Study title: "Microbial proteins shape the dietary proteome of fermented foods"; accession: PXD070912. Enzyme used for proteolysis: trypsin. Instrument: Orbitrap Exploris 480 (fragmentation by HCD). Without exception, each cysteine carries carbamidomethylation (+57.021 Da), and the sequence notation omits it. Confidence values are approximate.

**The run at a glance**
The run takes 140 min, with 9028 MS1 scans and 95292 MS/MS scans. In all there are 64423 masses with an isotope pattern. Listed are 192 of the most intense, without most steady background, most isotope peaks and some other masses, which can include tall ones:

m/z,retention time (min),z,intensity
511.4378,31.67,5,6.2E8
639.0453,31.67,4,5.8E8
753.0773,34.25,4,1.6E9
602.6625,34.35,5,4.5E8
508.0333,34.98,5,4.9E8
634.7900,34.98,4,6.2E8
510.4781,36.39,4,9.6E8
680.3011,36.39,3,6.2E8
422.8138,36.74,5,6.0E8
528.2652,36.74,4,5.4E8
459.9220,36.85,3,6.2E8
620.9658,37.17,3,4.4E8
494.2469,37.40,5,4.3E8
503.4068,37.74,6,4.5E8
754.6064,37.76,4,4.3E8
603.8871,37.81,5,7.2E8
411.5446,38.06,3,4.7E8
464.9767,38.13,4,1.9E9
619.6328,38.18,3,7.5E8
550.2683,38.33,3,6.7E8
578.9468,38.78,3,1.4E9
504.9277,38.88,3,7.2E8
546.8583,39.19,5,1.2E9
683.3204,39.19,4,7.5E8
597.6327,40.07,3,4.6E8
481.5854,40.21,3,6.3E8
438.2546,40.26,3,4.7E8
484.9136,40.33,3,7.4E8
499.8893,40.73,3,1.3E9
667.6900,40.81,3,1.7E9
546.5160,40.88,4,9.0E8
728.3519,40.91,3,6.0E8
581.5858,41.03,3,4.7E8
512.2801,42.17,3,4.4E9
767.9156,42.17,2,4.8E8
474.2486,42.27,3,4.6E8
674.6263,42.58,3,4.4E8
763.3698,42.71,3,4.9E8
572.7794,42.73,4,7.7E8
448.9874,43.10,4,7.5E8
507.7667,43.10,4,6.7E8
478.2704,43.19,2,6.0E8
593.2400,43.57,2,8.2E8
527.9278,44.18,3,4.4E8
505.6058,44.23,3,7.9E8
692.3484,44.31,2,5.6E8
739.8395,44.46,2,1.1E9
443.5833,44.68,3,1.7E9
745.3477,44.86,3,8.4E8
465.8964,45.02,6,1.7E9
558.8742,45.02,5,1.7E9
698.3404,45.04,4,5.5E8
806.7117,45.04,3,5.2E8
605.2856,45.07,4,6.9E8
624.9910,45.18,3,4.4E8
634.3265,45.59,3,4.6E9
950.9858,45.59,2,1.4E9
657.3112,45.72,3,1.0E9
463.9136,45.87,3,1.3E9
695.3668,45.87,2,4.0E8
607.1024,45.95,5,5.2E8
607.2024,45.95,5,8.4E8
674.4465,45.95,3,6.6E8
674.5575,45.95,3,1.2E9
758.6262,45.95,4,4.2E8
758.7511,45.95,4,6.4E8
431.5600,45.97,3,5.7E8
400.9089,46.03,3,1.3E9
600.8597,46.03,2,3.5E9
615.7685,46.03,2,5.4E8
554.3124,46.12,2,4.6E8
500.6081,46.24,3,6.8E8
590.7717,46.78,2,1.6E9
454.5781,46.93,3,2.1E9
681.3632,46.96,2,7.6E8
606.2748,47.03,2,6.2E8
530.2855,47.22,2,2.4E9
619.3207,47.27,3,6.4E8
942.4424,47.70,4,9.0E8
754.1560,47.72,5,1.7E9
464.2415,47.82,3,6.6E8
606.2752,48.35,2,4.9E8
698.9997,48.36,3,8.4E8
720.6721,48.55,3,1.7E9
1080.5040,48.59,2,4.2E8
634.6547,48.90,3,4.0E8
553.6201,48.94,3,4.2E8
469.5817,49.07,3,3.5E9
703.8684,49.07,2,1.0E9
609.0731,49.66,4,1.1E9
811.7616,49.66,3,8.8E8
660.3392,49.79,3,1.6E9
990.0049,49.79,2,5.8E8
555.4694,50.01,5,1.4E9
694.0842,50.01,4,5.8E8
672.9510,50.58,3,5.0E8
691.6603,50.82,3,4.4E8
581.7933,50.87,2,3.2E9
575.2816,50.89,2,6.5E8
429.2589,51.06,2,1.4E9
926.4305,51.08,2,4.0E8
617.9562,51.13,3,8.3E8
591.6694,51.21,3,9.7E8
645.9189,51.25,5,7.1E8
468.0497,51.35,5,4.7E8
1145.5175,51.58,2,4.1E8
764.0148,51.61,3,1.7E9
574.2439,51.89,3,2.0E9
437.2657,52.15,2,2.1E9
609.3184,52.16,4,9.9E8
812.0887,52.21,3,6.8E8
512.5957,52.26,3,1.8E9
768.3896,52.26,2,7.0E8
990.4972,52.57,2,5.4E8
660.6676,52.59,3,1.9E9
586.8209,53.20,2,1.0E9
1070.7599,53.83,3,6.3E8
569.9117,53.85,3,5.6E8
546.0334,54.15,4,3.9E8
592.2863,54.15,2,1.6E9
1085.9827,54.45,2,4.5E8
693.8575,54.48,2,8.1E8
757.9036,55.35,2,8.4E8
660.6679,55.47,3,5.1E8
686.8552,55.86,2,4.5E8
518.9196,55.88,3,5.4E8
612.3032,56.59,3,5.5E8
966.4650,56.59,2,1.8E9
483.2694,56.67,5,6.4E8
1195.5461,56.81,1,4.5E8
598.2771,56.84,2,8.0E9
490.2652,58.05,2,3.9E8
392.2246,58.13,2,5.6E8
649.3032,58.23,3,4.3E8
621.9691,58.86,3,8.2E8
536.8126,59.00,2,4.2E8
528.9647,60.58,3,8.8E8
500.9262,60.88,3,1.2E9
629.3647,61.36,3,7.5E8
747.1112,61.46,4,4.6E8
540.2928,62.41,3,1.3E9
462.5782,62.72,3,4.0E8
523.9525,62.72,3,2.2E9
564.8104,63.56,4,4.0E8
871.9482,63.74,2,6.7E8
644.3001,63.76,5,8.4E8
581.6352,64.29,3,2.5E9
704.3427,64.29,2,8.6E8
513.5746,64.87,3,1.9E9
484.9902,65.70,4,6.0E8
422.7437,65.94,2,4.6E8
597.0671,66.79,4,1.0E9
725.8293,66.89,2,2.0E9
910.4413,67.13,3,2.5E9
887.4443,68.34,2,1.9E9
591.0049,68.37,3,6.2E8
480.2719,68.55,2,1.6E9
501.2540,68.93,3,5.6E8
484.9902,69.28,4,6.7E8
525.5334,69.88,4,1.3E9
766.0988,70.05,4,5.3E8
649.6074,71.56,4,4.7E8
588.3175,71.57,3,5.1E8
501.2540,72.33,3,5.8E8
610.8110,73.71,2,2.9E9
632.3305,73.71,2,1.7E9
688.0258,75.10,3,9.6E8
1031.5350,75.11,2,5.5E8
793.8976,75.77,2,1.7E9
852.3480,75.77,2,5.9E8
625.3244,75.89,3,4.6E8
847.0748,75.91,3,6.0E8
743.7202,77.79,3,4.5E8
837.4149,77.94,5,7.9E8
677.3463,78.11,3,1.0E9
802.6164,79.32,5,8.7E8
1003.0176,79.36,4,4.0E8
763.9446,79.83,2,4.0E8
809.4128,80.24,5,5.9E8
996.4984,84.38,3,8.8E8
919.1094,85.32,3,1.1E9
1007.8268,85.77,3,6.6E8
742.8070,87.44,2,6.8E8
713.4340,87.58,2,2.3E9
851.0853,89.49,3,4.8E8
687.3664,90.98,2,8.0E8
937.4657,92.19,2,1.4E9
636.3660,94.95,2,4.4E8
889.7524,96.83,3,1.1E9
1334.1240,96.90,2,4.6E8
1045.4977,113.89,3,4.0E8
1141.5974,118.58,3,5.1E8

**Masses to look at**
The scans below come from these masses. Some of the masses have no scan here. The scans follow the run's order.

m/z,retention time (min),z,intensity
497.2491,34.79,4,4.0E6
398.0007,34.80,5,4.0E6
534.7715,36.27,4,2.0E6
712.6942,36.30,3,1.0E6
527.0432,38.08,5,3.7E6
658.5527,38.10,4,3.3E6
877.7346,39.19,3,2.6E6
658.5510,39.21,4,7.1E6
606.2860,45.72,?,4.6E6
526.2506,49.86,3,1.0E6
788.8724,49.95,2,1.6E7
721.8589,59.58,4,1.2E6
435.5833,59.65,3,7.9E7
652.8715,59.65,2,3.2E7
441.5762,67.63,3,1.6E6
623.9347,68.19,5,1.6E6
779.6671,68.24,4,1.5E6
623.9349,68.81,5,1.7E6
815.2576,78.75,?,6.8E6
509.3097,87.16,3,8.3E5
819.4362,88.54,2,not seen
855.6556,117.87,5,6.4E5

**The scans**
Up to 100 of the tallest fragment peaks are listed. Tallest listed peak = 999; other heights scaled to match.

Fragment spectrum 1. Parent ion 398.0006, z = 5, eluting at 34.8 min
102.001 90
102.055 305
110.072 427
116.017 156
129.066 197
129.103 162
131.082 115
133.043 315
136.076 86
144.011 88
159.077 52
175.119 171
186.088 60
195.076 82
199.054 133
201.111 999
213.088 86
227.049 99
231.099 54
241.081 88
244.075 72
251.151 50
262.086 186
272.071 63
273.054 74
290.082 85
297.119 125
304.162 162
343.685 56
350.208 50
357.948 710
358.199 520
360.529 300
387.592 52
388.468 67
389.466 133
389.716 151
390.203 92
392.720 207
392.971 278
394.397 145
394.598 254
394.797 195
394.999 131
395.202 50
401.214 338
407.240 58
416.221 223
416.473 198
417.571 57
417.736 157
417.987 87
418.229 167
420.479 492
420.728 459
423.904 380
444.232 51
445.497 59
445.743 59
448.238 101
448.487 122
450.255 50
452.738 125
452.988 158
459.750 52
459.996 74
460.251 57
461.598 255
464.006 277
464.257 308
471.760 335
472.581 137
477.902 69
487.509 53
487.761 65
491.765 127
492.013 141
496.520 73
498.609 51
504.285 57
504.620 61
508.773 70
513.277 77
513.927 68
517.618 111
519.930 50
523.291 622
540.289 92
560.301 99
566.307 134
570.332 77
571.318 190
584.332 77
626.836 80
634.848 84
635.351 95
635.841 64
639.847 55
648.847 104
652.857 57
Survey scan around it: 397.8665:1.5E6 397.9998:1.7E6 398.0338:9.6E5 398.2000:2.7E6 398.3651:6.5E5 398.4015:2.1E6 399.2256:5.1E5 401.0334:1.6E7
Putative IDs: {"CEEGQIPRPRPQHPER": "confident"}
What each peak is: 102.055 -> imm. E, 110.072 -> imm. H, 133.043 -> a1, 175.119 -> y1, 201.111 -> y3++, 262.086 -> a2, 272.071 -> b2-H2O, 290.082 -> b2, 304.162 -> y2, 394.397 -> precursor-H2O^5, 394.598 -> precursor-NH3^5, 394.797 -> precursor-NH3^5 M+1, 394.999 -> precursor-NH3^5 M+2, 395.202 -> precursor-NH3^5 M+3, 401.214 -> y3, 423.904 -> y10+++, 460.251 -> y7++, 461.598 -> y11+++, 504.285 -> y12+++, 504.620 -> y12+++ M+1, 508.773 -> y8++, 523.291 -> y13+++, 566.307 -> y14+++, 626.836 -> y10-NH3++, 635.351 -> y10++

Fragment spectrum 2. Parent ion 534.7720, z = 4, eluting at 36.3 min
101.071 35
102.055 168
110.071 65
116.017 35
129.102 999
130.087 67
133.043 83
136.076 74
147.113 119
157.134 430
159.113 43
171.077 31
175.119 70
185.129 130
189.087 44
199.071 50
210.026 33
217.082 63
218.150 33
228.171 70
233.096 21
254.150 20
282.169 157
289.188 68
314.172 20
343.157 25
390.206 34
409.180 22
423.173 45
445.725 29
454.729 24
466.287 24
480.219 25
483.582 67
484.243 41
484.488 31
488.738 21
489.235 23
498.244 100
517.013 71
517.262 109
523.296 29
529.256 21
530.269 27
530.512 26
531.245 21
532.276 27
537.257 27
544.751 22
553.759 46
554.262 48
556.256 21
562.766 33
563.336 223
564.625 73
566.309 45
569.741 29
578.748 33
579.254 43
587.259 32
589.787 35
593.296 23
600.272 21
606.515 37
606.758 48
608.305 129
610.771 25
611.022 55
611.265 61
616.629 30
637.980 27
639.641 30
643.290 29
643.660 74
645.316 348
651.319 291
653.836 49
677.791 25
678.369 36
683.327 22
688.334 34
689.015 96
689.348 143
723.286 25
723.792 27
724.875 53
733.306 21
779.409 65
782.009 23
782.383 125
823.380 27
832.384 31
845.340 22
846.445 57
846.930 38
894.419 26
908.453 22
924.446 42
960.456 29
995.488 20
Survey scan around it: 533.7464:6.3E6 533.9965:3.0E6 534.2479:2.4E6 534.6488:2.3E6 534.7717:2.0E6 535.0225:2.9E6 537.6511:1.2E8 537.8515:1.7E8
Putative IDs: {"ALEMKDAAKDRTAETTDAAK": "confident"}
What each peak is: 102.055 -> imm. E, 129.102 -> y1-H2O, 130.087 -> y1-NH3, 147.113 -> y1, 157.134 -> a2, 185.129 -> b2, 218.150 -> y2, 289.188 -> y3, 314.172 -> b3, 483.582 -> y14+++, 488.738 -> y18++++, 517.013 -> y19++++, 517.262 -> y19++++ M+1, 530.269 -> precursor-H2O++++, 530.512 -> precursor-NH3++++, 532.276 -> y10++, 564.625 -> y16+++, 589.787 -> y11++, 608.305 -> y17+++, 616.629 -> b17+++, 645.316 -> y12-NH3++, 651.319 -> y18+++, 653.836 -> y12++, 688.334 -> b6, 689.015 -> y19+++, 689.348 -> y13++, 724.875 -> y14++, 782.383 -> y15++, 924.446 -> b17++, 995.488 -> b19++

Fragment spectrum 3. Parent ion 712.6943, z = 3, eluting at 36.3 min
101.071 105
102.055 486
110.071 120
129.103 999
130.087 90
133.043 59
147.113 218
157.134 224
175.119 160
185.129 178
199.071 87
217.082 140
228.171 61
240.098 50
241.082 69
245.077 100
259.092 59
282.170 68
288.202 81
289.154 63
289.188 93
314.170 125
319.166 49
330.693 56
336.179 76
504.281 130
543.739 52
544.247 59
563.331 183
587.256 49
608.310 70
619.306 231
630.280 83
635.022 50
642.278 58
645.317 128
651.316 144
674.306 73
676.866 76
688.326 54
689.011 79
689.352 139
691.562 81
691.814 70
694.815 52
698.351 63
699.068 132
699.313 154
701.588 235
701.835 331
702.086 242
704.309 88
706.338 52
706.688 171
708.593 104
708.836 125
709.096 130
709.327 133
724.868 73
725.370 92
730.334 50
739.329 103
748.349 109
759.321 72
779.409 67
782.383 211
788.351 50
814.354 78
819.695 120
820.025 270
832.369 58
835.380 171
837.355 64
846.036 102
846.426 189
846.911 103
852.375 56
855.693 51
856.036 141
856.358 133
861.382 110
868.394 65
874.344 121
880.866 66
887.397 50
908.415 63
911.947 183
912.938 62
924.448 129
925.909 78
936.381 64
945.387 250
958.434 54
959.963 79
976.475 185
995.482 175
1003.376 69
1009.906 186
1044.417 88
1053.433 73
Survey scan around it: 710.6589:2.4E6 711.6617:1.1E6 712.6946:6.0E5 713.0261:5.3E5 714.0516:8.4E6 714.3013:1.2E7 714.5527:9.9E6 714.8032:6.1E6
Same neutral mass as scan 2, at another charge and at about the same time. Shared peaks include that scan's b19++, y1, y3, y13++, y14++, y15++, y18+++ and y19+++.
Putative IDs: {"ALEMKDAAKDRTAETTDAAK": "probable"}
What each peak is: 102.055 -> imm. E, 129.103 -> y1-H2O, 130.087 -> y1-NH3, 147.113 -> y1, 157.134 -> a2, 185.129 -> b2, 289.188 -> y3, 314.170 -> b3, 645.317 -> y12-NH3++, 651.316 -> y18+++, 688.326 -> b6, 689.011 -> y19+++, 689.352 -> y13++, 706.688 -> precursor-H2O+++, 724.868 -> y14++, 725.370 -> y14++ M+1, 782.383 -> y15++, 846.426 -> y16++, 911.947 -> y17++, 924.448 -> b17++, 959.963 -> b18++, 976.475 -> y18++, 995.482 -> b19++

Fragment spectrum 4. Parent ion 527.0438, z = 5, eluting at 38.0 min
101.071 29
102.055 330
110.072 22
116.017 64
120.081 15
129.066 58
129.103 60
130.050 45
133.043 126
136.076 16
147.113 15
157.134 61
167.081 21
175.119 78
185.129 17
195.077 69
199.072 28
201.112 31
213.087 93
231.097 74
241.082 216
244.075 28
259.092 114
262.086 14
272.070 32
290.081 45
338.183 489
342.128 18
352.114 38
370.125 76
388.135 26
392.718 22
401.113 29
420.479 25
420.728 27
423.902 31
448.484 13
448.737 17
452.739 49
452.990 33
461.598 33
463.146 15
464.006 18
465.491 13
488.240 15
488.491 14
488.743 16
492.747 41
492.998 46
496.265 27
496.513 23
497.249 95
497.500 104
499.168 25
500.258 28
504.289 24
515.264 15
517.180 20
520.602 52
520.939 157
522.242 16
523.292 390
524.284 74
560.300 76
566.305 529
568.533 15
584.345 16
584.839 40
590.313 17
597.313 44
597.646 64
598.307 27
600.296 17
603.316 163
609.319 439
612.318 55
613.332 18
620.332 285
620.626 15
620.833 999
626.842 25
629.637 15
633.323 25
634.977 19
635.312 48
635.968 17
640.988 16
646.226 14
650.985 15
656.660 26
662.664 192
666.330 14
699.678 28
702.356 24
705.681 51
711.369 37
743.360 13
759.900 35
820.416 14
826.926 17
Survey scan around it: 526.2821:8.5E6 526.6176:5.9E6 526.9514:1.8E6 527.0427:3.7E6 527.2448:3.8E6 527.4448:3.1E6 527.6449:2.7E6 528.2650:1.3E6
Against scan 1, the neutral mass is about 645.22 Da heavier. The peaks in common include that scan's y1, y3++, y10+++, y11+++, y12+++, y13+++ and y14+++.
Putative IDs: {"EEEEECEEGQIPRPRPQHPER": "confident"}
What each peak is: 101.071 -> imm. Q, 102.055 -> a1, 110.072 -> imm. H, 133.043 -> imm. C(cam), 175.119 -> y1, 201.112 -> y3++, 231.097 -> a2, 241.082 -> b2-H2O, 259.092 -> b2, 370.125 -> b3-H2O, 388.135 -> b3, 423.902 -> y10+++, 461.598 -> y11+++, 499.168 -> b4-H2O, 500.258 -> y8-NH3++, 504.289 -> y12+++, 517.180 -> b4, 523.292 -> y13+++, 566.305 -> y14+++, 609.319 -> y15+++, 626.842 -> y10-NH3++, 646.226 -> b5, 662.664 -> y16+++, 666.330 -> y5, 705.681 -> y17+++

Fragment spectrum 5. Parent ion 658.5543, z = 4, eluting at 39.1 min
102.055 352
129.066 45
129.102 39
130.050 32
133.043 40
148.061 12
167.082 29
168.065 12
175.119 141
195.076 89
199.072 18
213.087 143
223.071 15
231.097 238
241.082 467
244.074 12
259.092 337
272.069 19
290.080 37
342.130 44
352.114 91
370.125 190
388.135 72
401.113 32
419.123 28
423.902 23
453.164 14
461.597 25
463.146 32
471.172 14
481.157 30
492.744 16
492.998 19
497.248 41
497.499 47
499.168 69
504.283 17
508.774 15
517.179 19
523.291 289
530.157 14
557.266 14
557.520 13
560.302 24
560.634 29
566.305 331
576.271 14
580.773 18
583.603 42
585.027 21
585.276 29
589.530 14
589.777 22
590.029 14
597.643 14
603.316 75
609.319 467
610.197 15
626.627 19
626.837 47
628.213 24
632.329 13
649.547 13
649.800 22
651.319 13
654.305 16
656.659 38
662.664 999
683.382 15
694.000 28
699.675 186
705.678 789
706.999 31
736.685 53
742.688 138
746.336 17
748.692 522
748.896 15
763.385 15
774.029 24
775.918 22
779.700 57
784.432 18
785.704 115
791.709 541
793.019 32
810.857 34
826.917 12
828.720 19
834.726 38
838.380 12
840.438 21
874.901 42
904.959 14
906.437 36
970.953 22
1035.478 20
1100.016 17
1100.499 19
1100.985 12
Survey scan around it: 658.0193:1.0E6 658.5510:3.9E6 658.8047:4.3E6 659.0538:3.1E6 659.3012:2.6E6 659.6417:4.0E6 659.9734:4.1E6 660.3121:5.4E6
Same neutral mass as scan 4, in a different charge state. Shared peaks include scan 4's y10+++, y11+++, y12+++, y13+++, y14+++, y15+++, y16+++ and y17+++.
Putative IDs: {"EEEEECEEGQIPRPRPQHPER": "confident"}
What each peak is: 102.055 -> a1, 133.043 -> imm. C(cam), 175.119 -> y1, 231.097 -> a2, 241.082 -> b2-H2O, 259.092 -> b2, 272.069 -> internal-EC-H2O, 290.080 -> internal-EC, 370.125 -> b3-H2O, 388.135 -> b3, 401.113 -> internal-EEC-H2O, 419.123 -> internal-EEC, 423.902 -> y10+++, 461.597 -> y11+++, 499.168 -> b4-H2O, 504.283 -> y12+++, 508.774 -> y8++, 517.179 -> b4, 523.291 -> y13+++, 566.305 -> y14+++, 609.319 -> y15+++, 626.837 -> y10-NH3++, 628.213 -> b5-H2O, 662.664 -> y16+++, 683.382 -> y11-NH3++, 705.678 -> y17+++, 748.692 -> y18+++, 763.385 -> y6, 775.918 -> y13-NH3++, 784.432 -> y13++, 791.709 -> y19+++, 834.726 -> y20+++, 840.438 -> y14-NH3++, 904.959 -> y15-NH3++

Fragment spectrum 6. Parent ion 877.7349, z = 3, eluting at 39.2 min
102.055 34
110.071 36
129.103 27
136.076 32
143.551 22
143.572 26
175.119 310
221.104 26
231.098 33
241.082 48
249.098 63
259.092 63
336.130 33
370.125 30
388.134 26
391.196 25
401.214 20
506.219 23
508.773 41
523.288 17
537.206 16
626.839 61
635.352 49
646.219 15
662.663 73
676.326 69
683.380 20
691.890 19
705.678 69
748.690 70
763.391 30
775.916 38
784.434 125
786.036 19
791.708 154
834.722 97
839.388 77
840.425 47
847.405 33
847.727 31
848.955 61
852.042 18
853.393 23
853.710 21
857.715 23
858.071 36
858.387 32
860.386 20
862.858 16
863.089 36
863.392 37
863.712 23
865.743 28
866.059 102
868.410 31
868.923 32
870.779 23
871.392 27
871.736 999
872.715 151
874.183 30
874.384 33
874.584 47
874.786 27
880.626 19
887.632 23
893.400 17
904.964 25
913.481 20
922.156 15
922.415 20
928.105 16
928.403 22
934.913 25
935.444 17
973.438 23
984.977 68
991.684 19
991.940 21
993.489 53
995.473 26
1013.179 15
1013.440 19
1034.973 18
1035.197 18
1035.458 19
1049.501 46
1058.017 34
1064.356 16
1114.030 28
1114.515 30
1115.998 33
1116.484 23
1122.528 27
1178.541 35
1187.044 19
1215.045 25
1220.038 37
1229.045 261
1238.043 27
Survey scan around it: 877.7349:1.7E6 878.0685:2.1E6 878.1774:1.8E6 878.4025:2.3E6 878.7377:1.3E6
Same neutral mass as scan 4, in a different charge state. Recurring here: that scan's b2, b3, b5 and y1.
Putative IDs: {"EEEEECEEGQIPRPRPQHPER": "confident"}
What each peak is: 102.055 -> a1, 110.071 -> imm. H, 175.119 -> y1, 231.098 -> a2, 241.082 -> b2-H2O, 259.092 -> b2, 370.125 -> b3-H2O, 388.134 -> b3, 401.214 -> y3, 508.773 -> y8++, 626.839 -> y10-NH3++, 635.352 -> y10++, 646.219 -> b5, 683.380 -> y11-NH3++, 691.890 -> y11++, 748.690 -> y18+++, 763.391 -> y6, 775.916 -> y13-NH3++, 784.434 -> y13++, 791.708 -> y19+++, 834.722 -> y20+++, 840.425 -> y14-NH3++, 848.955 -> y14++, 871.736 -> precursor-H2O+++, 904.964 -> y15-NH3++, 913.481 -> y15++, 934.913 -> b15++, 984.977 -> y16-NH3++, 993.489 -> y16++, 1049.501 -> y17-NH3++, 1058.017 -> y17++, 1064.356 -> b8, 1114.030 -> y18-NH3++, 1115.998 -> b18++, 1122.528 -> y18++, 1178.541 -> y19-NH3++, 1187.044 -> y19++, 1220.038 -> b20-H2O++, 1229.045 -> b20++

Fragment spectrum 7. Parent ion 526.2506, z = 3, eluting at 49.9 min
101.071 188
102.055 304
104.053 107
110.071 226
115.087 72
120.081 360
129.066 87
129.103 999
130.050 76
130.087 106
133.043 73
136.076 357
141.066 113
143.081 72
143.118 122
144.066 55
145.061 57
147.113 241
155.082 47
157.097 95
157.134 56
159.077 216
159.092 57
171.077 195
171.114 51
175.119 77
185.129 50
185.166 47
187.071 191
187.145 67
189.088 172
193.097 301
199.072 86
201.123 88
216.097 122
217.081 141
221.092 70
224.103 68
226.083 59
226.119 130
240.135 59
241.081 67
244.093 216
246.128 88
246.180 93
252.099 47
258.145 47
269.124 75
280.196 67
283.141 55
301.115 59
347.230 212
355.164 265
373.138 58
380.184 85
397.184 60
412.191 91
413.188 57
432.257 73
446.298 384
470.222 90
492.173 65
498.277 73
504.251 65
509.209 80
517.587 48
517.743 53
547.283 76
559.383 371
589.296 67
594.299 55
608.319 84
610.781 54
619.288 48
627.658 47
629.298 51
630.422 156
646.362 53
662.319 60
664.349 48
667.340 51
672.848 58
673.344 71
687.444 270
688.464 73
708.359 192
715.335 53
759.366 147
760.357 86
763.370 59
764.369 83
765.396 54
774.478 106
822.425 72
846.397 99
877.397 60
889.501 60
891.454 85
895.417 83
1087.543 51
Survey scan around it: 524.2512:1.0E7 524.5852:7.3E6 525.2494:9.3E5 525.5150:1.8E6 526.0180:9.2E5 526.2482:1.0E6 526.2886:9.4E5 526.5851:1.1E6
Putative IDs: {"GENEEEDSGAIVTVK": "confident"}
What each peak is: 102.055 -> imm. E, 129.103 -> y1-H2O, 130.087 -> y1-NH3, 147.113 -> y1, 159.077 -> a2, 187.071 -> b2, 216.097 -> internal-SGA, 246.180 -> y2, 280.196 -> y5++, 301.115 -> b3, 347.230 -> y3, 373.138 -> internal-ENE, 446.298 -> y4, 559.383 -> y5, 630.422 -> y6, 687.444 -> y7, 760.357 -> y14++, 774.478 -> y8, 889.501 -> y9

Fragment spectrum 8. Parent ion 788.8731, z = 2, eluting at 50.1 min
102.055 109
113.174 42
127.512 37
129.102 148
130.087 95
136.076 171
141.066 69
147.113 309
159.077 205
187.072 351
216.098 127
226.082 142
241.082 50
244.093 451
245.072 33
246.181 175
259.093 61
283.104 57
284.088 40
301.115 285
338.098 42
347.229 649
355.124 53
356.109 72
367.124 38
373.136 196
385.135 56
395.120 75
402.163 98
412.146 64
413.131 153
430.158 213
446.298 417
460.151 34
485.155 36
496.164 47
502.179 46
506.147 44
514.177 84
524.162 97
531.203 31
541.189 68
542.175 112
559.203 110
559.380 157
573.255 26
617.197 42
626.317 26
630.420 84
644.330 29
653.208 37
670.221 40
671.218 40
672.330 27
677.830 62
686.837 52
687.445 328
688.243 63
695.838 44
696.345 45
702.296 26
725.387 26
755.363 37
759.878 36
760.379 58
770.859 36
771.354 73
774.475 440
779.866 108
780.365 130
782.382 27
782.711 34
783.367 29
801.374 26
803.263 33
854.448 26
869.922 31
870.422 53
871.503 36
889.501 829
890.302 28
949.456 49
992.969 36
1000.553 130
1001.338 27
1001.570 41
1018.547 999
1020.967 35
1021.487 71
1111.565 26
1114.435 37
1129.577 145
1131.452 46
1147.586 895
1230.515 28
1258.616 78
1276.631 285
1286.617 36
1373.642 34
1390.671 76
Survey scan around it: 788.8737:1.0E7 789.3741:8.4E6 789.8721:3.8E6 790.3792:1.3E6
The same neutral mass as scan 7, in a different charge state and at about the same time. Recurring here: scan 7's y2, y3, y4, y5, y6, y7, y8 and y9.
Putative IDs: {"GENEEEDSGAIVTVK": "confident"}
What each peak is: 102.055 -> imm. E, 129.102 -> y1-H2O, 130.087 -> y1-NH3, 147.113 -> y1, 159.077 -> a2, 187.072 -> b2, 216.098 -> internal-SGA, 226.082 -> internal-EN-H2O, 241.082 -> internal-EE-H2O, 244.093 -> internal-EN, 246.181 -> y2, 259.093 -> internal-EE, 283.104 -> b3-H2O, 284.088 -> b3-NH3, 301.115 -> b3, 347.229 -> y3, 355.124 -> internal-ENE-H2O, 373.136 -> internal-ENE, 402.163 -> a4, 412.146 -> b4-H2O, 413.131 -> b4-NH3, 430.158 -> b4, 446.298 -> y4, 502.179 -> internal-ENEE, 531.203 -> a5, 541.189 -> b5-H2O, 542.175 -> b5-NH3, 559.203 -> b5, 559.380 -> y5, 630.420 -> y6, 671.218 -> b6-NH3, 686.837 -> y13-H2O++, 687.445 -> y7, 688.243 -> b6, 695.838 -> y13++, 696.345 -> y13++ M+1, 774.475 -> y8, 779.866 -> precursor-H2O++, 780.365 -> precursor-NH3++, 803.263 -> b7, 889.501 -> y9, 890.302 -> b8, 1001.338 -> b10-NH3, 1018.547 -> y10, 1129.577 -> y11-H2O, 1131.452 -> b11, 1147.586 -> y11, 1230.515 -> b12, 1258.616 -> y12-H2O, 1276.631 -> y12, 1373.642 -> y13-NH3, 1390.671 -> y13

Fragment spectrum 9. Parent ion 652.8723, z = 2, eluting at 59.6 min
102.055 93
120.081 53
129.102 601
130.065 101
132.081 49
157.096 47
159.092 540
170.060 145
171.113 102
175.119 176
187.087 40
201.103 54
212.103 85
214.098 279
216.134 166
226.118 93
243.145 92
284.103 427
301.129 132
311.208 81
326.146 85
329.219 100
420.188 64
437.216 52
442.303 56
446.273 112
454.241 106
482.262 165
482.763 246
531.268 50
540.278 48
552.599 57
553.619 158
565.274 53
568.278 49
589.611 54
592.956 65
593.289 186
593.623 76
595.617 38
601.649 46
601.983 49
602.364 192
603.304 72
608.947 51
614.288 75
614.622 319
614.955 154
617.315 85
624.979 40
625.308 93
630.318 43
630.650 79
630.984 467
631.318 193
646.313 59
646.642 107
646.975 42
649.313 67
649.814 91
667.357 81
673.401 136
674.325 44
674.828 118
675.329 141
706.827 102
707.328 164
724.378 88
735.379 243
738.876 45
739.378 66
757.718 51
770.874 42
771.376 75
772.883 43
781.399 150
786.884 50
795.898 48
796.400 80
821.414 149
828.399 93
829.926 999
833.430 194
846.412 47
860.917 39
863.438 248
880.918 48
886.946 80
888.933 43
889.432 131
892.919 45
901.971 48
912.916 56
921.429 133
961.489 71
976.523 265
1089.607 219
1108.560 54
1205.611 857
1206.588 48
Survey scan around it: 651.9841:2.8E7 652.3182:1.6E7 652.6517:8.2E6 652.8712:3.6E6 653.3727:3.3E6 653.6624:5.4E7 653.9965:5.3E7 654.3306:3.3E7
Putative IDs: {"SKLLQGIENFR": "probable"}
What each peak is: 102.055 -> imm. E, 120.081 -> imm. F, 175.119 -> y1, 216.134 -> b2, 311.208 -> b3-H2O, 329.219 -> b3, 442.303 -> b4, 565.274 -> y4, 735.379 -> y6, 846.412 -> y7-NH3, 863.438 -> y7, 976.523 -> y8, 1089.607 -> y9

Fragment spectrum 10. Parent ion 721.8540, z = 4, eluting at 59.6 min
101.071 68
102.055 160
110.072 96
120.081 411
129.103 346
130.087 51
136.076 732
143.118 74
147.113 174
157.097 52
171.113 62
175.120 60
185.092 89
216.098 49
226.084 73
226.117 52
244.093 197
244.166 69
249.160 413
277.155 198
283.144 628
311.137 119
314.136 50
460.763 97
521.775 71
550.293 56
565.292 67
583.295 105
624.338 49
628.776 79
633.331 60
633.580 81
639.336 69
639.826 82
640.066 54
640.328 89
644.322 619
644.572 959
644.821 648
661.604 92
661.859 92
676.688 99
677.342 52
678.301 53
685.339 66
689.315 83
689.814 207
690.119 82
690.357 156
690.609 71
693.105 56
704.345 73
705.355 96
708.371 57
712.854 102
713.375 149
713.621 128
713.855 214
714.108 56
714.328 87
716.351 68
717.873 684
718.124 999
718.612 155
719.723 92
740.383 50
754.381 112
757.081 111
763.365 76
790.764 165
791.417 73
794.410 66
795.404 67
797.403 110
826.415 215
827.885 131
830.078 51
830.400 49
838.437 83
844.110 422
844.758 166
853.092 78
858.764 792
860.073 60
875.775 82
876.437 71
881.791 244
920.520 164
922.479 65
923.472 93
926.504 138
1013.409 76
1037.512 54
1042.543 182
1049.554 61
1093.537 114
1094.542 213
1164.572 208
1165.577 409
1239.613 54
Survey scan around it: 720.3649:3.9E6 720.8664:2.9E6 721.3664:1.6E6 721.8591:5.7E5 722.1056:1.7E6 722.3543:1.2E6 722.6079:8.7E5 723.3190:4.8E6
Putative IDs: {"FYPSEFGNDVDRTHAVEPAKSAFATK": "probable"}
What each peak is: 102.055 -> imm. E, 110.072 -> imm. H, 120.081 -> imm. F, 129.103 -> y1-H2O, 130.087 -> y1-NH3, 136.076 -> imm. Y, 147.113 -> y1, 283.144 -> a2, 311.137 -> b2, 314.136 -> internal-PSE, 460.763 -> y9++, 624.338 -> y6, 644.322 -> y24++++, 644.572 -> y24++++ M+1, 644.821 -> y24++++ M+2, 705.355 -> y20+++, 714.328 -> b12++, 754.381 -> y21+++, 797.403 -> y22+++, 826.415 -> y23+++, 858.764 -> y24+++, 920.520 -> y9, 1049.554 -> y10

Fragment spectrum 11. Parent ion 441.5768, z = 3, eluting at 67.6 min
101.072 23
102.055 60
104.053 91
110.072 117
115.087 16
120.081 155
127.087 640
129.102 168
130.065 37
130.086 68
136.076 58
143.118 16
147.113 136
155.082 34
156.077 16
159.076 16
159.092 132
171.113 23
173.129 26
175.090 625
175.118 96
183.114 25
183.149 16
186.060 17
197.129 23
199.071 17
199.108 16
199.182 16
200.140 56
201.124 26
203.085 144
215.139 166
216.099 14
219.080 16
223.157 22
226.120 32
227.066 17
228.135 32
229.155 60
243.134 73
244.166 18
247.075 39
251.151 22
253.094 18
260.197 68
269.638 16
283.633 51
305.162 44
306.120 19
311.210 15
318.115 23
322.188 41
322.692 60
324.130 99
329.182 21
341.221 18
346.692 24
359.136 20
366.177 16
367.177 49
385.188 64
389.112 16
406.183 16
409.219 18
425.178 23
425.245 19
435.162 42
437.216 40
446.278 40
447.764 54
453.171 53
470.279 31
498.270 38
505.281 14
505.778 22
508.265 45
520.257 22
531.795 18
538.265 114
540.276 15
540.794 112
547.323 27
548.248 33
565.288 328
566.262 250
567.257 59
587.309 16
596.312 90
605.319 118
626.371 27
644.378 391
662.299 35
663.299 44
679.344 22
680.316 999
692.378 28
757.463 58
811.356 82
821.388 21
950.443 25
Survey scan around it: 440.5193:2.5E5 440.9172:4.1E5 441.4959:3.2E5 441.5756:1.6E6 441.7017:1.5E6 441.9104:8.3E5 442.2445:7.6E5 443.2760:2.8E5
Putative IDs: {"LEADHIPTWLK": "confident"}
What each peak is: 102.055 -> imm. E, 110.072 -> imm. H, 129.102 -> y1-H2O, 130.086 -> y1-NH3, 147.113 -> y1, 159.092 -> imm. W, 215.139 -> a2, 243.134 -> b2, 260.197 -> y2, 283.633 -> b5++, 322.692 -> y5++, 324.130 -> internal-ADH, 366.177 -> internal-DHI, 367.177 -> internal-PTW-H2O, 385.188 -> internal-PTW, 437.216 -> internal-ADHI, 446.278 -> y3, 447.764 -> y7++, 453.171 -> internal-EADH, 498.270 -> internal-IPTW, 505.281 -> y8++, 531.795 -> y9-H2O++, 538.265 -> a5, 540.794 -> y9++, 547.323 -> y4, 548.248 -> b5-H2O, 566.262 -> b5, 596.312 -> y10-H2O++, 605.319 -> y10++, 626.371 -> y5-H2O, 644.378 -> y5, 679.344 -> b6, 757.463 -> y6

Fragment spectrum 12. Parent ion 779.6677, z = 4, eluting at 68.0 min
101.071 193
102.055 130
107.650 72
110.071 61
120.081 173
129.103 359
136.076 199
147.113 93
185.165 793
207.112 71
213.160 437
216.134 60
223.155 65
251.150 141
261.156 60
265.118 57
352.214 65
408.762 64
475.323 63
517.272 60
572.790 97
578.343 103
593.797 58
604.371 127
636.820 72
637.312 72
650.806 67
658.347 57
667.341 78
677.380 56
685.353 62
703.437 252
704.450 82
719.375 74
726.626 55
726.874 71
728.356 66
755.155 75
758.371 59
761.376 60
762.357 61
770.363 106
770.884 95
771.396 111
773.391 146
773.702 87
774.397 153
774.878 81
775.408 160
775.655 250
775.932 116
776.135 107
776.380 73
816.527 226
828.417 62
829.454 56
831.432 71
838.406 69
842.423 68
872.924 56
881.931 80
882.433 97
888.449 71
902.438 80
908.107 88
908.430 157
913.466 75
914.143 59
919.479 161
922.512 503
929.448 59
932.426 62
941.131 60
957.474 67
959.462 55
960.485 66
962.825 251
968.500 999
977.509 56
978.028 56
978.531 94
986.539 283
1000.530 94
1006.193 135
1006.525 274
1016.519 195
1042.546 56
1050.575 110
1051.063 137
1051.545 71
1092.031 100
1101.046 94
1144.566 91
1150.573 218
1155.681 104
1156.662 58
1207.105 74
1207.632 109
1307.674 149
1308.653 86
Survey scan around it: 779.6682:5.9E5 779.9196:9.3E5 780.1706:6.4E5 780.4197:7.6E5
Putative IDs: {"VLFGREEGQQQGEERLQESVIVEISKK": "confident"}
What each peak is: 101.071 -> imm. Q, 102.055 -> imm. E, 120.081 -> imm. F, 129.103 -> y1-H2O, 147.113 -> y1, 185.165 -> a2, 213.160 -> b2, 216.134 -> internal-SK, 408.762 -> y7++, 475.323 -> y4, 572.790 -> b10++, 604.371 -> y5, 636.820 -> b11++, 703.437 -> y6, 726.626 -> y25++++, 726.874 -> y25++++ M+1, 775.408 -> precursor-NH3++++, 775.655 -> precursor-NH3++++ M+1, 816.527 -> y7, 831.432 -> b7, 888.449 -> b8, 919.479 -> y24+++, 922.512 -> y16++, 968.500 -> y25+++, 978.028 -> y17-NH3++, 978.531 -> y17-NH3++ M+1, 986.539 -> y17++, 1006.193 -> y26+++, 1006.525 -> y26+++ M+1, 1016.519 -> b9, 1050.575 -> y18++, 1092.031 -> b19-H2O++, 1101.046 -> b19++, 1144.566 -> b10, 1150.573 -> b20++, 1207.105 -> b21++, 1207.632 -> y21++

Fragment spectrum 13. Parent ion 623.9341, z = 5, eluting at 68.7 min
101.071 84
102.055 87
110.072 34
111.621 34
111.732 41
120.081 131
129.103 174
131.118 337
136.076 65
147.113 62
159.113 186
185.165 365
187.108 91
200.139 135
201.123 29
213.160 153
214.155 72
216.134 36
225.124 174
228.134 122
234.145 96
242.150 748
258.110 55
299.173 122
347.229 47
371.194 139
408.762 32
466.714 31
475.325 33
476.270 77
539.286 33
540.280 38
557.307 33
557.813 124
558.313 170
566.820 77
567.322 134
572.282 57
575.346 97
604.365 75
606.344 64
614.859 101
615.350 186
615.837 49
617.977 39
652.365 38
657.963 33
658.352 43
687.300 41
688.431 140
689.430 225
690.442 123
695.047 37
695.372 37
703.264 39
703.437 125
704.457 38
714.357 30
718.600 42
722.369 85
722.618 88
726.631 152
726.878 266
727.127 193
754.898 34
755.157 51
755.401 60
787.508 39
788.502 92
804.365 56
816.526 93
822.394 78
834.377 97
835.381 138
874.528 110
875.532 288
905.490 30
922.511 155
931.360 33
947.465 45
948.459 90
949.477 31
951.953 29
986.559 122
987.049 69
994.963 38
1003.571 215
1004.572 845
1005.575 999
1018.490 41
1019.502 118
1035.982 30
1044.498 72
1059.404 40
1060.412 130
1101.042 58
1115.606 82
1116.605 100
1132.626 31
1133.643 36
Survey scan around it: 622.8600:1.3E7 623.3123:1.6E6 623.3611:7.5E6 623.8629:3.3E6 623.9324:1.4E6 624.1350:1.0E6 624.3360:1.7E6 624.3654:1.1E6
The same neutral mass as scan 12, at another charge. Shared peaks include that scan's b19++, y1, y4, y5, y6, y7, y7++ and y16++.
Putative IDs: {"VLFGREEGQQQGEERLQESVIVEISKK": "probable"}
What each peak is: 101.071 -> imm. Q, 102.055 -> imm. E, 120.081 -> imm. F, 129.103 -> y1-H2O, 147.113 -> y1, 159.113 -> y4+++, 185.165 -> a2, 213.160 -> b2, 408.762 -> y7++, 475.325 -> y4, 604.365 -> y5, 703.437 -> y6, 816.526 -> y7, 922.511 -> y16++, 1101.042 -> b19++

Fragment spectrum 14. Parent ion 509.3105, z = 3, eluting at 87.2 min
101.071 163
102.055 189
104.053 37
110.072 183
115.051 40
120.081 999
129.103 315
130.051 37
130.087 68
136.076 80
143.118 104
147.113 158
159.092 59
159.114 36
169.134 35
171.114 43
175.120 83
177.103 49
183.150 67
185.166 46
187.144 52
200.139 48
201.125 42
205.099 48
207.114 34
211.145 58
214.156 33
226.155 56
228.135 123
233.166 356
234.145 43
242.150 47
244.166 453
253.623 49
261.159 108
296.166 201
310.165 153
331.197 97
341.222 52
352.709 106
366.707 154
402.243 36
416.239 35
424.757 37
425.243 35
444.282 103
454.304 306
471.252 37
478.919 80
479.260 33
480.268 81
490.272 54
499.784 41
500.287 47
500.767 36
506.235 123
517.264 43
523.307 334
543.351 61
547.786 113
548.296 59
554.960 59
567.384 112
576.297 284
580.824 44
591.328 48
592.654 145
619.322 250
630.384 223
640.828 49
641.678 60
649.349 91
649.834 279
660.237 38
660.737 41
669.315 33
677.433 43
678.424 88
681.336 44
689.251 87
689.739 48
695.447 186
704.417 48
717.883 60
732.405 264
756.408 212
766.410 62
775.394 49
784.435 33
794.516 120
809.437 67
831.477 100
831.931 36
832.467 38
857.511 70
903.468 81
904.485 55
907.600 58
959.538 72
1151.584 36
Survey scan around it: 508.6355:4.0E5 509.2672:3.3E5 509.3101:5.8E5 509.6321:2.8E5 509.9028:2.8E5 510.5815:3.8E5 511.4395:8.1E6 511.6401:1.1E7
Putative IDs: {"PDVHGILVQLPLPK": "confident"}
What each peak is: 101.071 -> imm. Q, 110.072 -> imm. H, 129.103 -> y1-H2O, 130.087 -> y1-NH3, 147.113 -> y1, 226.155 -> y2-H2O, 244.166 -> y2, 253.623 -> b5++, 310.165 -> b6++, 341.222 -> internal-LVQ, 366.707 -> b7++, 416.239 -> b8++, 454.304 -> y4, 480.268 -> b9++, 506.235 -> b5, 567.384 -> y5, 591.328 -> a6, 619.322 -> b6, 678.424 -> y6-NH3, 695.447 -> y6, 732.405 -> b7, 794.516 -> y7, 831.477 -> b8, 907.600 -> y8, 959.538 -> b9

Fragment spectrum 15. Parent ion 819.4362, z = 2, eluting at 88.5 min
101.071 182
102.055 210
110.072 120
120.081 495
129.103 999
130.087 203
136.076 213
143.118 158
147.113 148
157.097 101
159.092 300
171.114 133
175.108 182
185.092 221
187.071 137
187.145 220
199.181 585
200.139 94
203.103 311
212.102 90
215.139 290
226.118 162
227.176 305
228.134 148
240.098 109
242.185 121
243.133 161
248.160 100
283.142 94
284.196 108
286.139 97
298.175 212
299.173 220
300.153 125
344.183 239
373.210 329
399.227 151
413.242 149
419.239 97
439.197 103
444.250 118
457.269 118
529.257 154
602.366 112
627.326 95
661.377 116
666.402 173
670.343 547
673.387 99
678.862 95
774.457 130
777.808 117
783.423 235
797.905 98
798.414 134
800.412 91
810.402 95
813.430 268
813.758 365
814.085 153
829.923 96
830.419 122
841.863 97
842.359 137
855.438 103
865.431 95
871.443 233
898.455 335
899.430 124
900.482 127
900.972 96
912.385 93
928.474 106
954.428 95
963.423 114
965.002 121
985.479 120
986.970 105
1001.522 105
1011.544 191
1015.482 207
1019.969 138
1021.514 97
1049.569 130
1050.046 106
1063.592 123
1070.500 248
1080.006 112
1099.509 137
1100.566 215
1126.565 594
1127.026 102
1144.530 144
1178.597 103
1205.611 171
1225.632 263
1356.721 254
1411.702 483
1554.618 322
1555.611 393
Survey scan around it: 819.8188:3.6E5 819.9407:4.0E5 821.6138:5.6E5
Putative IDs: {"LLGEVDLDLPEAPEK": "confident"}
What each peak is: 102.055 -> imm. E, 129.103 -> y1-H2O, 130.087 -> y1-NH3, 147.113 -> y1, 199.181 -> a2, 227.176 -> b2, 284.196 -> b3, 286.139 -> internal-GEV, 373.210 -> y3, 399.227 -> internal-LGEV, 413.242 -> b4, 444.250 -> y4, 627.326 -> b6, 670.343 -> y6, 783.423 -> y7, 855.438 -> b8, 898.455 -> y8, 1011.544 -> y9, 1126.565 -> y10, 1225.632 -> y11, 1411.702 -> y13

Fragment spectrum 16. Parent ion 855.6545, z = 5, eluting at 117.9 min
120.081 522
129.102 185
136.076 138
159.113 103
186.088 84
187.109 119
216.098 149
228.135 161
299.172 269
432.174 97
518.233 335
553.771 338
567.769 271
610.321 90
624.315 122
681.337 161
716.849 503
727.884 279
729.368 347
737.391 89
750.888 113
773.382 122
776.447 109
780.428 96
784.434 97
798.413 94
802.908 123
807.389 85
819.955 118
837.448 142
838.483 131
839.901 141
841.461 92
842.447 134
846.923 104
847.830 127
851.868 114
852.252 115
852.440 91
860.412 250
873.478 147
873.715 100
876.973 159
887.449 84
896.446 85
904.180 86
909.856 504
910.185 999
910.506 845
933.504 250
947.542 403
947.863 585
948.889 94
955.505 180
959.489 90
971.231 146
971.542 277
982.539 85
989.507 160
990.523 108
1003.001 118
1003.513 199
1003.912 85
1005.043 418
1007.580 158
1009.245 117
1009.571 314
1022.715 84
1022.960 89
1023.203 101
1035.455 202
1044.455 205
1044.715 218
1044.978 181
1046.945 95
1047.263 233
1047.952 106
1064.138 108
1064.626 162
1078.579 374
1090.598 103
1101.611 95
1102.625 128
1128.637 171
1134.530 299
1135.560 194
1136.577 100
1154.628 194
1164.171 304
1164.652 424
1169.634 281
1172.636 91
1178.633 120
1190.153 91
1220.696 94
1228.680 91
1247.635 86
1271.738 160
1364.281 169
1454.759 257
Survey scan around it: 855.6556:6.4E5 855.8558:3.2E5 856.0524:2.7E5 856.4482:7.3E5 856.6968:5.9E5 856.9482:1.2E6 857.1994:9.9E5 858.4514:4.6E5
Putative IDs: {"LFEITPEKNPQLRDLDVFLSVVDMNEGALFLPHFNSK isolated at M+1": "probable"}
What each peak is: 120.081 -> imm. F, 129.102 -> y1-H2O, 729.368 -> y6, 737.391 -> y13++, 802.908 -> y14++, 841.461 -> b14++, 842.447 -> y7, 860.412 -> y15++, 955.505 -> b16++, 959.489 -> y17++, 989.507 -> y8, 1003.001 -> y18++, 1005.043 -> b17++, 1078.579 -> b18++, 1102.625 -> y9, 1169.634 -> b10, 1178.633 -> b20++

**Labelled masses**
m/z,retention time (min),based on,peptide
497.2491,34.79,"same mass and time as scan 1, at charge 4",CEEGQIPRPRPQHPER
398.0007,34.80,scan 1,CEEGQIPRPRPQHPER
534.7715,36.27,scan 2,ALEMKDAAKDRTAETTDAAK
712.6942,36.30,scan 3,ALEMKDAAKDRTAETTDAAK
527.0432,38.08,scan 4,EEEEECEEGQIPRPRPQHPER
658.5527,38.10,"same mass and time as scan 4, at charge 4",EEEEECEEGQIPRPRPQHPER
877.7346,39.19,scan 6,EEEEECEEGQIPRPRPQHPER
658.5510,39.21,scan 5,EEEEECEEGQIPRPRPQHPER
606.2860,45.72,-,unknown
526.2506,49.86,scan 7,GENEEEDSGAIVTVK
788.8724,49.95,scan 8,GENEEEDSGAIVTVK
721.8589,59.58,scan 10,FYPSEFGNDVDRTHAVEPAKSAFATK
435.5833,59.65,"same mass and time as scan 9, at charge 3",SKLLQGIENFR
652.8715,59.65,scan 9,SKLLQGIENFR
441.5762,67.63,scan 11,LEADHIPTWLK
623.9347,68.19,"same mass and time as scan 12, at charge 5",VLFGREEGQQQGEERLQESVIVEISKK
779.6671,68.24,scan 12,VLFGREEGQQQGEERLQESVIVEISKK
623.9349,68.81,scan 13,VLFGREEGQQQGEERLQESVIVEISKK
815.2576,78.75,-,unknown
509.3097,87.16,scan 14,PDVHGILVQLPLPK
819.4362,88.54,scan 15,LLGEVDLDLPEAPEK
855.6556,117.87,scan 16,LFEITPEKNPQLRDLDVFLSVVDMNEGALFLPHFNSK isolated at M+1